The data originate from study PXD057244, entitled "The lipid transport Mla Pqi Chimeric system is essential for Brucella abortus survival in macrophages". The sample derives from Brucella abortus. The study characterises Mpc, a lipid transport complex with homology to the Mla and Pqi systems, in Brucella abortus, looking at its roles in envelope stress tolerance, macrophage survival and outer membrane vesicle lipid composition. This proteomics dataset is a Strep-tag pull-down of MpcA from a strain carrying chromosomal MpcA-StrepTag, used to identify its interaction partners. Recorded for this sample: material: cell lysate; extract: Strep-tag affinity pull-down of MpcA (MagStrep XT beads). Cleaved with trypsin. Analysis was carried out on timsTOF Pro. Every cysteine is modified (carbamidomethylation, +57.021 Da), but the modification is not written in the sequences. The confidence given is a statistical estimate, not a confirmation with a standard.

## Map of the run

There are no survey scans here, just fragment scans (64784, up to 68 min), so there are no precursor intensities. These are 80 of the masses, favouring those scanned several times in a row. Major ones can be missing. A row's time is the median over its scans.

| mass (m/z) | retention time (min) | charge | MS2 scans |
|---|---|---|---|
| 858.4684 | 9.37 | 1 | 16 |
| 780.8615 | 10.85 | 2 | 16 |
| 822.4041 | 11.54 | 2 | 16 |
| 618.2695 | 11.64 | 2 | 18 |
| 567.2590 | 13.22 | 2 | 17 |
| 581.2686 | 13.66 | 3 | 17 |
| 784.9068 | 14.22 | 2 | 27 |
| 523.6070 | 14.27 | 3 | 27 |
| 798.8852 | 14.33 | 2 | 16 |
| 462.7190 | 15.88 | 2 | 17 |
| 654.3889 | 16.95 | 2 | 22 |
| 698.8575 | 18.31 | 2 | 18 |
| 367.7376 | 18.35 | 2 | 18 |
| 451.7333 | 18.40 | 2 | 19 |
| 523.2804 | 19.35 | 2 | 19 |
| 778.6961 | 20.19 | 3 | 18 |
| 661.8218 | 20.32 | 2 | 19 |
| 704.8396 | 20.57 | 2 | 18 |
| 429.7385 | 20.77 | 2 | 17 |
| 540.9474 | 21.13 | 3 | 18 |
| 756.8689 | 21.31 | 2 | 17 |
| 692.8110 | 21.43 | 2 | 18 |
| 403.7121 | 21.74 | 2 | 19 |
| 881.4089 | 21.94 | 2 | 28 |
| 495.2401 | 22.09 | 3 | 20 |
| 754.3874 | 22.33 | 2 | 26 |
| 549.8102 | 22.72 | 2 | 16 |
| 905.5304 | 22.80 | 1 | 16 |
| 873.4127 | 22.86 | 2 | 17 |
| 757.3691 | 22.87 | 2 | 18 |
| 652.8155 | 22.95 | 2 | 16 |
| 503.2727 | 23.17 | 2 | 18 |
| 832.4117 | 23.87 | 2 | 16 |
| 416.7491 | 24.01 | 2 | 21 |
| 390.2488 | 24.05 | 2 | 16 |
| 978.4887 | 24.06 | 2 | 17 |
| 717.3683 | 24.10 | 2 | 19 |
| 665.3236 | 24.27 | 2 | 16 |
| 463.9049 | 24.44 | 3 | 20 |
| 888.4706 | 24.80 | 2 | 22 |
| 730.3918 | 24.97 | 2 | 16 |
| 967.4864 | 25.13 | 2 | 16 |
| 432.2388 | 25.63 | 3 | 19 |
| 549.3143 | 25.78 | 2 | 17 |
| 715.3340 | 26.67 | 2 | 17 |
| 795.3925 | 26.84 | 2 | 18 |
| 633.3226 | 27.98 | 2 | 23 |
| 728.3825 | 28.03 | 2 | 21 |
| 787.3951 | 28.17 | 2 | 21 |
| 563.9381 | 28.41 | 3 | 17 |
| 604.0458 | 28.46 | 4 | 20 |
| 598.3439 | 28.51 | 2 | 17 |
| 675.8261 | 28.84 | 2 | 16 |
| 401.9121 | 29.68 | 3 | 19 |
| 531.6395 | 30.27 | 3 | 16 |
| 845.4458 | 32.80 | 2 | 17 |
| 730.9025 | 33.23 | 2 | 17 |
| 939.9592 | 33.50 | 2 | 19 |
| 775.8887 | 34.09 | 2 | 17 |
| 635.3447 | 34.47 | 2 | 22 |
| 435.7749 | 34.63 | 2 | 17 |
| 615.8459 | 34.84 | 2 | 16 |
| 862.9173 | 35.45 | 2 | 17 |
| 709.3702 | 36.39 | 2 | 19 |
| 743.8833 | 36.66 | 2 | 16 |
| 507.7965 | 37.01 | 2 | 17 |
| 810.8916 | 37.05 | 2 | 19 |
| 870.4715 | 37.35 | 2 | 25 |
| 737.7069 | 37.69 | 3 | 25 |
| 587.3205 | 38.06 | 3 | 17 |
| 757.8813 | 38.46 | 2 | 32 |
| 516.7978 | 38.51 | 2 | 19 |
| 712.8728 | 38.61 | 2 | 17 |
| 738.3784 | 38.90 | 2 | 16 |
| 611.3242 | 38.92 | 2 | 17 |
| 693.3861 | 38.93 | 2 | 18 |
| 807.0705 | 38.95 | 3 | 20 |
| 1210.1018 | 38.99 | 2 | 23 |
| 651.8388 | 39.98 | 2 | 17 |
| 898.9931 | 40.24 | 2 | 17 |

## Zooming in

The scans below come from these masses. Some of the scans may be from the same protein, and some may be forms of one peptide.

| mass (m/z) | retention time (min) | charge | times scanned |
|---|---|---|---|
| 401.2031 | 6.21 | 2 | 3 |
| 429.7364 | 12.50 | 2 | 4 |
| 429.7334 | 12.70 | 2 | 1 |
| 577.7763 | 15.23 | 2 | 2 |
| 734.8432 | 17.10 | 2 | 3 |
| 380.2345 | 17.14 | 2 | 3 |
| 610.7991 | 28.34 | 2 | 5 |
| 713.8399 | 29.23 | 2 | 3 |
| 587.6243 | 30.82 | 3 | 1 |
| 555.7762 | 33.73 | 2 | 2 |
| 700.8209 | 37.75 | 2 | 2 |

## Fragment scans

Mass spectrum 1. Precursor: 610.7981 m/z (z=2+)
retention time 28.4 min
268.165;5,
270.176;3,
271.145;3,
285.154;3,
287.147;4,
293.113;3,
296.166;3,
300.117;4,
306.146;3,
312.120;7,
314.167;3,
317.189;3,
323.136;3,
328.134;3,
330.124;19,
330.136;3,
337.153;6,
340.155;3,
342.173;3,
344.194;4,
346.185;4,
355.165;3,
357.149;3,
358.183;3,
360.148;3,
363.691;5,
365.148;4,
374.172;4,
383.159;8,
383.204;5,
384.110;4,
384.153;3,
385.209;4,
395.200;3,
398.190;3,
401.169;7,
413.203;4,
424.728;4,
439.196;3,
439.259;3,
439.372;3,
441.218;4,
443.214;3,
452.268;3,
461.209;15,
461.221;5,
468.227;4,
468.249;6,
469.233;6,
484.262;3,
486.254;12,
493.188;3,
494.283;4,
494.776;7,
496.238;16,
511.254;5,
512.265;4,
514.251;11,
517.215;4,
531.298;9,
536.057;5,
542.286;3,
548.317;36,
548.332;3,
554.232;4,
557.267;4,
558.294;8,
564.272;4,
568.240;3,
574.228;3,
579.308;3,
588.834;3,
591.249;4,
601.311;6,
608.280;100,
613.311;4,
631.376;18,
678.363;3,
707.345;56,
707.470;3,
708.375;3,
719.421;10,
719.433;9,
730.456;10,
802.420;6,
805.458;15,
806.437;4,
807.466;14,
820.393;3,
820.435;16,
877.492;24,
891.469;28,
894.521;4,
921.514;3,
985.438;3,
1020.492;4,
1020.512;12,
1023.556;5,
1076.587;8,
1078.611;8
Candidate peptides:
  EAEALVFDNGR - high, 99%
Labelled peaks:
b3-H2O 312.120
b3 330.124
y3 346.185
b4-H2O 383.159
internal AEAL 385.209
b4 401.169
y4 461.209
a5 486.254
b5-H2O 496.238
b5 514.251
y5-NH3 591.249
y5 608.280
b6 613.311
y6 707.345
y7-H2O 802.420
y7 820.435
y8 891.469
y9 1020.512

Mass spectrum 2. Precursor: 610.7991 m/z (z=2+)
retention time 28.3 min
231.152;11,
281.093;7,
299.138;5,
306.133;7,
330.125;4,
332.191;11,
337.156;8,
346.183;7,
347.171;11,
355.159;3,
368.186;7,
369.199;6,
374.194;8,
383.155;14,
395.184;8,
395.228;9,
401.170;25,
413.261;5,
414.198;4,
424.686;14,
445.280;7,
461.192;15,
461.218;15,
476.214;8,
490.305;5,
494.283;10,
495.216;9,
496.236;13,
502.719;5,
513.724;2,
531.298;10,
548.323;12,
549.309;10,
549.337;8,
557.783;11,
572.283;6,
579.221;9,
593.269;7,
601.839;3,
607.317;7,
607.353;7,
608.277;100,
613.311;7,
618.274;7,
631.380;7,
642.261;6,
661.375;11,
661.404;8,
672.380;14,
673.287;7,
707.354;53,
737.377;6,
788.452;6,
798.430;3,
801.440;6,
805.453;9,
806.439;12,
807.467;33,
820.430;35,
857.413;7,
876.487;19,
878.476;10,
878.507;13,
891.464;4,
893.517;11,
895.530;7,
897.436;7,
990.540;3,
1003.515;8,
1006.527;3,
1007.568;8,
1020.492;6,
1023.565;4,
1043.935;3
Same precursor as scan 1 and at about the same time. Shared peaks include scan 1's b6, y3, y4, y5, y6, y7, y8 and y9.
Candidate peptides:
  EAEALVFDNGR - high, 99%
Labelled peaks:
b3 330.125
y3 346.183
b4-H2O 383.155
b4 401.170
y4 461.218
internal VFDN 476.214
b5-H2O 496.236
y5 608.277
b6 613.311
y6 707.354
y7 820.430
b8-H2O 857.413
y8 891.464
y9 1020.492

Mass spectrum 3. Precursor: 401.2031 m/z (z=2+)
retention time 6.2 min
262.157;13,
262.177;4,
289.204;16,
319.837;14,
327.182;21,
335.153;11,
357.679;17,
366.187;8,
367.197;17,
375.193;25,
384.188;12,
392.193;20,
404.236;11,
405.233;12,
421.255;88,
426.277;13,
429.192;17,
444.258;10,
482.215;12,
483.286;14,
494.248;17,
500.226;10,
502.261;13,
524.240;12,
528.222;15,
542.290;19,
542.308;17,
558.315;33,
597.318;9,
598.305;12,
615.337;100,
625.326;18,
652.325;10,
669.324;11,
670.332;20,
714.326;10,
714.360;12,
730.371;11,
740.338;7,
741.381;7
Candidate peptides:
  ADGHFVR - high, 99%
Labelled peaks:
y3 421.255
a5 500.226
b5 528.222
y4 558.315
y5-NH3 598.305
y5 615.337
y6 730.371

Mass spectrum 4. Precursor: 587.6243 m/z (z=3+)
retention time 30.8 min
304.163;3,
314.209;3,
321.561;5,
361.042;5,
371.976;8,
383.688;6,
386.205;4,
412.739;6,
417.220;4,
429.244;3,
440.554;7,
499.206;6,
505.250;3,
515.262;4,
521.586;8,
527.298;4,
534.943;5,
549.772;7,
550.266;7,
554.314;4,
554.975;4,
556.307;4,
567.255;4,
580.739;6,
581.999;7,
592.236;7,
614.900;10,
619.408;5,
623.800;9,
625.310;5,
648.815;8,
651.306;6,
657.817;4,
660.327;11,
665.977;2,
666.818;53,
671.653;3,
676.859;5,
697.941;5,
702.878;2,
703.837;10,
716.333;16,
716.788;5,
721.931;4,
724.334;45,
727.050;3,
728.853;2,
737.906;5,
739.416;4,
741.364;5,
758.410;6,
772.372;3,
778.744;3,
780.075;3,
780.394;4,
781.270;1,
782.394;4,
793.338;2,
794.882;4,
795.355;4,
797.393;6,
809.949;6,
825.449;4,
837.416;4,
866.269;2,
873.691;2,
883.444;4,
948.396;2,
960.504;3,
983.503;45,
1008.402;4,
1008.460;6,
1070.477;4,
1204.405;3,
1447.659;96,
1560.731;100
Candidate peptides:
  SLIDSFDTGRDHIER - high, 99%
Labelled peaks:
y2 304.163
b3 314.209
y9++ 549.772
y4 554.314
y11-H2O++ 657.817
y11++ 666.818
y12++ 724.334
y13-NH3++ 772.372
y6 825.449
y14++ 837.416
y8 983.503
y12 1447.659
y13 1560.731

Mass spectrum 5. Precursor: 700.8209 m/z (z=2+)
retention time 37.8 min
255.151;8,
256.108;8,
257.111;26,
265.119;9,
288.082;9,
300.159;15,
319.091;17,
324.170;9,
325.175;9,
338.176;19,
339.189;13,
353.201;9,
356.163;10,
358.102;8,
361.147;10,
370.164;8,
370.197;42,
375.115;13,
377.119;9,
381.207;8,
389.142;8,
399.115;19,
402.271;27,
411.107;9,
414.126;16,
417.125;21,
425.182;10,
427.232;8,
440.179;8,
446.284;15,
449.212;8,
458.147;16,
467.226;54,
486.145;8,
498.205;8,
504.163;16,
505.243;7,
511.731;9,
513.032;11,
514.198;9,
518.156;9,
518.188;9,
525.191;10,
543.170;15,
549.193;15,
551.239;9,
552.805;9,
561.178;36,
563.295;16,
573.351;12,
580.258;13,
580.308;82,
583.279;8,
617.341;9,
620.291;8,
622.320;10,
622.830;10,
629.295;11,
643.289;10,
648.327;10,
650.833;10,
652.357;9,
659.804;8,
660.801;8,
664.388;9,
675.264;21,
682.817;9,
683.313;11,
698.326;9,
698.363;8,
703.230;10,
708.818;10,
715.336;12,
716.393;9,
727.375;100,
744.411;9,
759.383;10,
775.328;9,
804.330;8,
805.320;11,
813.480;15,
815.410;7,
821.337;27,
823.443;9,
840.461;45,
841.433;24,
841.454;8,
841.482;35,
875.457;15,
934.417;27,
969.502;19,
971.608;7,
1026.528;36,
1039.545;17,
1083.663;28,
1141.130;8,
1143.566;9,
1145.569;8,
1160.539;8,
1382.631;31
Candidate peptides:
  GSDDGELFLEYR - high, 99%
Labelled peaks:
internal DDG 288.082
b4 375.115
b5-H2O 414.126
internal DDGE 417.125
y3-H2O 449.212
y3 467.226
b6-H2O 543.170
b6 561.178
y4 580.308
y5 727.375
b8 821.337
y6-NH3 823.443
y6 840.461
b9 934.417
y7 969.502
y8 1026.528

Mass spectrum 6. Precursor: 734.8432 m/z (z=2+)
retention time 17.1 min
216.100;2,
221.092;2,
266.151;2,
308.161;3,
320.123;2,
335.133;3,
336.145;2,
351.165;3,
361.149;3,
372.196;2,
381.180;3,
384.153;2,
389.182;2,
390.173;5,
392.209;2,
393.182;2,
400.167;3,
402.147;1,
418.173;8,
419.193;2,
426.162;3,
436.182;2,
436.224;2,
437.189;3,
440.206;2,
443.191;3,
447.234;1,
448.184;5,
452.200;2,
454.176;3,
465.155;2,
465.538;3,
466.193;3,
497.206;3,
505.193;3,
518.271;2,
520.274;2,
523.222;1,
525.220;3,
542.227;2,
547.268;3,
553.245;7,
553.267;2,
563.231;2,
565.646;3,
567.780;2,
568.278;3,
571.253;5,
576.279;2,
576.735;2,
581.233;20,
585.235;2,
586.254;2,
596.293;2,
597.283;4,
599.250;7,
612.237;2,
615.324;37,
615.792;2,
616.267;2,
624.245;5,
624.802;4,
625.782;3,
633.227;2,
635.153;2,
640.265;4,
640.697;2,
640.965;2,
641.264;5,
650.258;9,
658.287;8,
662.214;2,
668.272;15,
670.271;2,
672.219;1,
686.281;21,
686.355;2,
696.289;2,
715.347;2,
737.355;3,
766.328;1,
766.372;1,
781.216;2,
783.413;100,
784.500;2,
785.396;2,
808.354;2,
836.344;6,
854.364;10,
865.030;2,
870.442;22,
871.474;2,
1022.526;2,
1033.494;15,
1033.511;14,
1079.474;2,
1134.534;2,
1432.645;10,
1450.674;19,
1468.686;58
Candidate peptides:
  GYGGTYSPAPAGTNR - high, 99%
Labelled peaks:
b2 221.092
internal PAP 266.151
b4 335.133
y3-H2O 372.196
y8++ 392.209
b5-H2O 418.173
internal YSPA 419.193
b5 436.182
y4 447.234
y5 518.271
y11++ 567.780
y11++ isotope 568.278
a6 571.253
b6-H2O 581.233
y12++ 596.293
b6 599.250
y6 615.324
y13-H2O++ 615.792
y13++ 624.802
a7 658.287
b7-H2O 668.272
b7 686.281
y7 686.355
y8-NH3 766.372
y8 783.413
b9-H2O 836.344
b9 854.364
y9 870.442
y10 1033.511
b12 1079.474
y11 1134.534
prec 1468.686

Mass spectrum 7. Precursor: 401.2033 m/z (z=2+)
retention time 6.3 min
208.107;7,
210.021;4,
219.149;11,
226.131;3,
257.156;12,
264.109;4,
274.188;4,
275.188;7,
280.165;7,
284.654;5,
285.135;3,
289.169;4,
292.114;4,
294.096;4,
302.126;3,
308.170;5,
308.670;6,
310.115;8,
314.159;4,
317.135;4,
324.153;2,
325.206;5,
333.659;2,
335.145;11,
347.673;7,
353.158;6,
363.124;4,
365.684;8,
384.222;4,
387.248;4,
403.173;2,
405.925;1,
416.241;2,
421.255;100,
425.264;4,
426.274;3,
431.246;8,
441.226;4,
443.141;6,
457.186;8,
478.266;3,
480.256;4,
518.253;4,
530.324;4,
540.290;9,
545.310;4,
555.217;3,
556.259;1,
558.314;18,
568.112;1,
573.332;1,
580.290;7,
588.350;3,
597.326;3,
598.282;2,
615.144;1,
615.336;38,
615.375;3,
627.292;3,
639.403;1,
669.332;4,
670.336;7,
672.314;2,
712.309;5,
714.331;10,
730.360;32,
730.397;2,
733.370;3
The same precursor as scan 3 and at about the same time. Recurring here: scan 3's y3, y4, y5 and y6.
Candidate peptides:
  ADGHFVR - high, 99%
Labelled peaks:
y2-NH3 257.156
y2 274.188
internal HF 285.135
y5++ 308.170
internal DGH 310.115
y6++ 365.684
y3 421.255
internal GHFV 441.226
y4 558.314
y5 615.336
b6 627.292
y6 730.360

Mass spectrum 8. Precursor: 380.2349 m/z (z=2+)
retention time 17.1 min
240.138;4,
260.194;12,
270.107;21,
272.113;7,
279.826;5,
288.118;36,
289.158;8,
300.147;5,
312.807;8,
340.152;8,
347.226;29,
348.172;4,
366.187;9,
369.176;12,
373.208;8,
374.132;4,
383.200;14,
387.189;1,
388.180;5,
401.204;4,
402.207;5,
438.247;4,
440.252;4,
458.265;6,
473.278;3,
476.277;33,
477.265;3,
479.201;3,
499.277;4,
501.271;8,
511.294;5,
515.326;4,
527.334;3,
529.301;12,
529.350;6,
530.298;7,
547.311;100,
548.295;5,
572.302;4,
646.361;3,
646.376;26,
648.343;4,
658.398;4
Candidate peptides:
  LVAESLK - high, 99%
Labelled peaks:
y2 260.194
internal AES-H2O 270.107
internal AES 288.118
y3 347.226
internal VAES 387.189
internal AESL 401.204
y4-H2O 458.265
y4 476.277
y5-H2O 529.301
y5 547.311
y6 646.376

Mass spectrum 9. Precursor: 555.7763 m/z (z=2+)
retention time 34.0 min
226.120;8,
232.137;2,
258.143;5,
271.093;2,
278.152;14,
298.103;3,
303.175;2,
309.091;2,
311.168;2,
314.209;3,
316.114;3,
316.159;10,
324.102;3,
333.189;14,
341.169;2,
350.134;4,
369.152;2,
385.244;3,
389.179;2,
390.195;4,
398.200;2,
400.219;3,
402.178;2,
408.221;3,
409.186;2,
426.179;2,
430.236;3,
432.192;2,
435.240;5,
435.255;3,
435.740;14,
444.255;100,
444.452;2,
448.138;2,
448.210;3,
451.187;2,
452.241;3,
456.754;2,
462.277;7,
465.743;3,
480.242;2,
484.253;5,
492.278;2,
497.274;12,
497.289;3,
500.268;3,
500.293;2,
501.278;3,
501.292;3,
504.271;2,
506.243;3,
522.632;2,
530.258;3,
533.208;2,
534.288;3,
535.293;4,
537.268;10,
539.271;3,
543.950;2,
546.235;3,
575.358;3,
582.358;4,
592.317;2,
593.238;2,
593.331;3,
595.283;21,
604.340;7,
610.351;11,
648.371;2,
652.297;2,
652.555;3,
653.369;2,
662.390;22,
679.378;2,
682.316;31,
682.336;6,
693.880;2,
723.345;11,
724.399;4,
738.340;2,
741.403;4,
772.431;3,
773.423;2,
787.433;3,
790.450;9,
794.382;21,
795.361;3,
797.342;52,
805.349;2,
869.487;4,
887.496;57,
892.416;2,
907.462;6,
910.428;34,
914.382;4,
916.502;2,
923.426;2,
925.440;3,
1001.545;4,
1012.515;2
Against scan 4, this peptide measures about 650.31 Da lighter. Shared peaks include scan 4's b3. Moved by the same mass: scan 4's y8 to 333.189 (y3 here), y12 to 797.342 (y7 here), y13 to 910.428 (y8 here).
Candidate peptides:
  SLIDSFDTGR - high, 99%
Labelled peaks:
y2 232.137
b3 314.209
y3-NH3 316.159
y3 333.189
internal DSF 350.134
y4 448.210
y5 595.283
y6 682.316
y7 797.342
y8-H2O 892.416
y8 910.428

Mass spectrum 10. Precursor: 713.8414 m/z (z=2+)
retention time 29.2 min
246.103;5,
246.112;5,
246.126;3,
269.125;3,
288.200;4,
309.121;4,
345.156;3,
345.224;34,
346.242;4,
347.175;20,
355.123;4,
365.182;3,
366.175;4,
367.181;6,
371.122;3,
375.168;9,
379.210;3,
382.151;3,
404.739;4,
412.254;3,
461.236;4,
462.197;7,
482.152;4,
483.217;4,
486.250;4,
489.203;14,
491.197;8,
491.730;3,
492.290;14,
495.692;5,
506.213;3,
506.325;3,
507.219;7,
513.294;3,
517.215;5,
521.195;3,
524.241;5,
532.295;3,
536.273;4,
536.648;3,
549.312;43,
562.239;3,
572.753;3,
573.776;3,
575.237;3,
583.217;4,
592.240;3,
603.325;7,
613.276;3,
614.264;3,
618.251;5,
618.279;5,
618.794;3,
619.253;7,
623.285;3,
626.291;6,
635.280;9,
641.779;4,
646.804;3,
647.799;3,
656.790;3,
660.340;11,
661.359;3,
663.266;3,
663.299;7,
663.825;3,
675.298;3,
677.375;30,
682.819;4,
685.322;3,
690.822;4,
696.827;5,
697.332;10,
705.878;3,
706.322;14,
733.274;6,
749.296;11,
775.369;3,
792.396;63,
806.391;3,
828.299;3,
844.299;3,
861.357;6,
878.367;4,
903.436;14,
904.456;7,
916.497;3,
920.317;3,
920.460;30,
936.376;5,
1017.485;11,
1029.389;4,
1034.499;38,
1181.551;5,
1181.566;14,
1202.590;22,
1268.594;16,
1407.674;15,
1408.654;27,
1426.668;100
Candidate peptides:
  TGSFNQDQGFGLR - high, 99%
Labelled peaks:
b3 246.112
y2 288.200
y3 345.224
b4-H2O 375.168
b5-H2O 489.203
y4 492.290
b5 507.219
y5-NH3 532.295
y5 549.312
b6-NH3 618.251
y11-NH3++ 626.291
b6 635.280
y6-NH3 660.340
y6 677.375
b7-NH3 733.274
y7-NH3 775.369
y7 792.396
b8 878.367
y8-NH3 903.436
y8 920.460
y9-NH3 1017.485
y9 1034.499
y10 1181.566
y11 1268.594
prec 1426.668

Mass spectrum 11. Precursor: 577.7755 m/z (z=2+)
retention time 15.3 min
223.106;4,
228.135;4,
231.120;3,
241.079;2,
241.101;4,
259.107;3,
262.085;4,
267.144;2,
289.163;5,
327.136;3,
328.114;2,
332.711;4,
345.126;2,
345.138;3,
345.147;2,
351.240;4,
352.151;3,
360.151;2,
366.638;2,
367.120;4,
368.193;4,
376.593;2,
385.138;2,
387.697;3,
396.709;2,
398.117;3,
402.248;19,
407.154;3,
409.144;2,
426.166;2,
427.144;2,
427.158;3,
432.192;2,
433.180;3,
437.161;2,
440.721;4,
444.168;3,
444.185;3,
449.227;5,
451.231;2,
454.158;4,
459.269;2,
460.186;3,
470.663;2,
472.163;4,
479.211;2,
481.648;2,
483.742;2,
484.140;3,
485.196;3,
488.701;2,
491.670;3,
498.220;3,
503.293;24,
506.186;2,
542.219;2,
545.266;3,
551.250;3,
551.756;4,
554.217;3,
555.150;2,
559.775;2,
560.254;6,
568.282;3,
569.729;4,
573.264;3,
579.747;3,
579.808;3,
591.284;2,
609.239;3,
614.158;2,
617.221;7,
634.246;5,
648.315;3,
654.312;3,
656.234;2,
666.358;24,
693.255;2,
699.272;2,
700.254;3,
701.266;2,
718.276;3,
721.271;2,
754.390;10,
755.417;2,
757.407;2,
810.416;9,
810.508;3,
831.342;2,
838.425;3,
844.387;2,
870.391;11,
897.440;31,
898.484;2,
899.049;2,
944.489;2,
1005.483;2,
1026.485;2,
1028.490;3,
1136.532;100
Candidate peptides:
  QESGSYTLGGR - high, 99%
Labelled peaks:
internal LGG 228.135
b2-NH3 241.079
y3 289.163
b3-H2O 327.136
b3-NH3 328.114
b3 345.138
internal SYT 352.151
y7-H2O++ 368.193
b4-NH3 385.138
y8-H2O++ 396.709
y4 402.248
y9++ 449.227
b5-NH3 472.163
y5 503.293
b6-H2O 634.246
y6 666.358
y8 810.416
y9 897.440
y10 1026.485

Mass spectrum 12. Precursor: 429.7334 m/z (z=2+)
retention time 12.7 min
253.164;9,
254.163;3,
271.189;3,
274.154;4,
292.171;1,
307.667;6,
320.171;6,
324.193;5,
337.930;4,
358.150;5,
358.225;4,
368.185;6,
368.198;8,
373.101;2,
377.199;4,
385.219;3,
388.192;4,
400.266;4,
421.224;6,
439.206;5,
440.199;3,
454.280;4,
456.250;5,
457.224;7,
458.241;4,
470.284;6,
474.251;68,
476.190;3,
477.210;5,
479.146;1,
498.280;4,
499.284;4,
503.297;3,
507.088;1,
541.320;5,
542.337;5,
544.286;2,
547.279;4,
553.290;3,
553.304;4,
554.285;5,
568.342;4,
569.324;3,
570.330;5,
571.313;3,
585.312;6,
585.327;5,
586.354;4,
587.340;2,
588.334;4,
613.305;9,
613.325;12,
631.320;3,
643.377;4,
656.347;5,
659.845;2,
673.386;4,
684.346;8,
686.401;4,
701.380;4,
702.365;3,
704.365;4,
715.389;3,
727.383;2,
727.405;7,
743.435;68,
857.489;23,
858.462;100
Candidate peptides:
  DIRPMAR - fairly high, 95%
Labelled peaks:
b3-NH3 368.198
y3 377.199
b3 385.219
prec-NH3++ 421.224
y4-NH3 457.224
y4 474.251
b5 613.305
y5-NH3 613.325
b6 684.346
y6 743.435
prec 858.462

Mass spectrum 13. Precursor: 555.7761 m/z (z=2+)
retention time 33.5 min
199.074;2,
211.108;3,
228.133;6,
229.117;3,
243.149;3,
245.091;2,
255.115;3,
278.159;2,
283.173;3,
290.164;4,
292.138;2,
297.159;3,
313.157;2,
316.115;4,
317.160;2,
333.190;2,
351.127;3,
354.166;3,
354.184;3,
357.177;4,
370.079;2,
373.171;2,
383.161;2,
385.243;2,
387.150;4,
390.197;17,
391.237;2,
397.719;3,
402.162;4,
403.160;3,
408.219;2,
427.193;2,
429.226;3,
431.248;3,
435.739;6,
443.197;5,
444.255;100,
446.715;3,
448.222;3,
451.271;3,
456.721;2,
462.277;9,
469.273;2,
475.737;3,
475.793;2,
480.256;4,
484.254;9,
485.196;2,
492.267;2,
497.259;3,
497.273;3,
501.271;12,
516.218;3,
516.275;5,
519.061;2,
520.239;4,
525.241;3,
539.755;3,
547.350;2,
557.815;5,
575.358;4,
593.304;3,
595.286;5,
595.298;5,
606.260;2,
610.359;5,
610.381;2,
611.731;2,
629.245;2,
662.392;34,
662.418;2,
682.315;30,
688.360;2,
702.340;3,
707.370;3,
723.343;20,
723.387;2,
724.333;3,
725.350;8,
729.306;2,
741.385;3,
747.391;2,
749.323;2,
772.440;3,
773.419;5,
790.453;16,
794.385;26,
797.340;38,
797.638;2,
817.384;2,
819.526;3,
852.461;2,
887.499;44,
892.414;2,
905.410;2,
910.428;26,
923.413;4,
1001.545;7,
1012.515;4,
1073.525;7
Same precursor as scan 9 and at about the same time. The peaks in common include that scan's y3, y4, y5, y6, y7 and y8.
Candidate peptides:
  SLIDSFDTGR - high, 99%
Labelled peaks:
y3 333.190
y8-H2O++ 446.715
y4 448.222
b5 516.275
y5 595.286
y6 682.315
y7 797.340
y8-H2O 892.414
y8 910.428

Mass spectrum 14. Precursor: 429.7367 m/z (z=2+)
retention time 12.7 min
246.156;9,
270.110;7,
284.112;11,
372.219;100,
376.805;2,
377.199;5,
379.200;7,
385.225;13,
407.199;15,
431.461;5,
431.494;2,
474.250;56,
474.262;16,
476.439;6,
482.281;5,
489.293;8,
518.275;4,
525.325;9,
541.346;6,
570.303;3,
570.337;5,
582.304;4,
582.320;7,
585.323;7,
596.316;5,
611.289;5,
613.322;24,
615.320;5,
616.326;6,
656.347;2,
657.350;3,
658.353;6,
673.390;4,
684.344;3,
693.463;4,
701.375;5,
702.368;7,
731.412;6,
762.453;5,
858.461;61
The same precursor as scan 12 and at about the same time. Shared peaks include scan 12's b3, b6, y3 and y4.
Candidate peptides:
  DIRPMAR - high, 98%
Labelled peaks:
y2 246.156
y6++ 372.219
y3 377.199
b3 385.225
y4 474.250
b4 482.281
a5 585.323
b5 613.322
b6 684.344
prec 858.461

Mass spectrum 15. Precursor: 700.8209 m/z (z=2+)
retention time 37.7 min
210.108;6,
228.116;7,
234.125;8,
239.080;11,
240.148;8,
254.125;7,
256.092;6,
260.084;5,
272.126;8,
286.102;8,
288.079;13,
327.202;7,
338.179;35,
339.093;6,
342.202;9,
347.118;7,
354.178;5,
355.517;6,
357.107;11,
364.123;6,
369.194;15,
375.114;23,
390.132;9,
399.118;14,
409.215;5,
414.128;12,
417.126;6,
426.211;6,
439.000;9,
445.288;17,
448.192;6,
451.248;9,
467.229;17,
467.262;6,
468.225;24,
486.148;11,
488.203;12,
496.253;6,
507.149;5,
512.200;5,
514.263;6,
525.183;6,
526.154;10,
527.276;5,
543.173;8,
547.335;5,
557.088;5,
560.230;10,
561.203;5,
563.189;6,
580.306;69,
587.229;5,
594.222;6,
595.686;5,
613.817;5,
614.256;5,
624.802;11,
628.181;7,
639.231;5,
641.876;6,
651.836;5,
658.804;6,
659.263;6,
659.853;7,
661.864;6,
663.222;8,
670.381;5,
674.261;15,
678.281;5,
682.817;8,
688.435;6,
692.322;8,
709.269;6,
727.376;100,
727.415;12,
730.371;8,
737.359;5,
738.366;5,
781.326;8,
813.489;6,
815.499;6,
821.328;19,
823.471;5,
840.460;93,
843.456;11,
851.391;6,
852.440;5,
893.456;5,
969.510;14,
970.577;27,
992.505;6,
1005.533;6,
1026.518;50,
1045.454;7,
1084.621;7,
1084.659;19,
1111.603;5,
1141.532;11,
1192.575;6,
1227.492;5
Same precursor as scan 5 and at about the same time. Recurring here: scan 5's b4, b8, y3, y4, y5, y6, y7 and y8.
Candidate peptides:
  GSDDGELFLEYR - high, 99%
Labelled peaks:
b3 260.084
y2 338.179
a4 347.118
b4-H2O 357.107
b4 375.114
b5-H2O 414.128
internal DDGE 417.126
y3 467.229
b6-H2O 543.173
y4 580.306
b7 674.261
y5 727.376
b8 821.328
y6 840.460
y7 969.510
y8 1026.518
b10-H2O 1045.454
y9 1141.532

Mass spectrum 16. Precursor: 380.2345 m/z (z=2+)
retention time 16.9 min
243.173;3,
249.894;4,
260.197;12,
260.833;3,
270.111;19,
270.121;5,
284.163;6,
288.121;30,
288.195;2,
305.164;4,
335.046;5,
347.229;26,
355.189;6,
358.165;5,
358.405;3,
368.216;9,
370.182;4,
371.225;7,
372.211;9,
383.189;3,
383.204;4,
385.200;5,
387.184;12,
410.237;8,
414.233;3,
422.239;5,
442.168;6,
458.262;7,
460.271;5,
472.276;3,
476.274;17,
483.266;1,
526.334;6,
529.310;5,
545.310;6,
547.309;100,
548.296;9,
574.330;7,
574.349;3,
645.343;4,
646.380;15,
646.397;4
The same precursor as scan 8 and at about the same time. The peaks in common include scan 8's y2, y3, y4, y5 and y6.
Candidate peptides:
  LVAESLK - high, 99%
Labelled peaks:
y2-NH3 243.173
y2 260.197
internal AES-H2O 270.111
internal AES 288.121
y3 347.229
prec-H2O++ 371.225
y4-H2O 458.262
y4 476.274
y5 547.309
y6 646.380

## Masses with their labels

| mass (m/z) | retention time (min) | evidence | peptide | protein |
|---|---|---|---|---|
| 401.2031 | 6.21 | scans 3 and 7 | ADGHFVR | TldD protein, hypothetical (Q57EQ2) |
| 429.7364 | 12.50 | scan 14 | DIRPMAR | TldD protein, hypothetical (Q57EQ2) |
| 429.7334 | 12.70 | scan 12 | DIRPMAR | TldD protein, hypothetical (Q57EQ2) |
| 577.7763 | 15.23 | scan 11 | QESGSYTLGGR | TldD protein, hypothetical (Q57EQ2) |
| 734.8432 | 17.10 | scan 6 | GYGGTYSPAPAGTNR | TldD protein, hypothetical (Q57EQ2) |
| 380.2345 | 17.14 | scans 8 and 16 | LVAESLK | TldD protein, hypothetical (Q57EQ2) |
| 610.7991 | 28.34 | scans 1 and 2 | EAEALVFDNGR | TldD protein, hypothetical (Q57EQ2) |
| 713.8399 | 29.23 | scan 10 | TGSFNQDQGFGLR | TldD protein, hypothetical (Q57EQ2) |
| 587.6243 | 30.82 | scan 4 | SLIDSFDTGRDHIER | TldD protein, hypothetical (Q57EQ2) |
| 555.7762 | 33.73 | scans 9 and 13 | SLIDSFDTGR | TldD protein, hypothetical (Q57EQ2) |
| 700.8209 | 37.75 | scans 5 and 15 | GSDDGELFLEYR | TldD protein, hypothetical (Q57EQ2) |

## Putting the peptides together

- Scans 1, 2, 3, 4, 5, 6, 7, 8, 9, 10, 11, 12, 13, 14, 15 and 16: 10 peptides of TldD protein, hypothetical (BruAb1_0487, Q57EQ2). These scans cover residues 3-47, 50-62, 95-109, 163-176 and 189-199 of its 470 residues.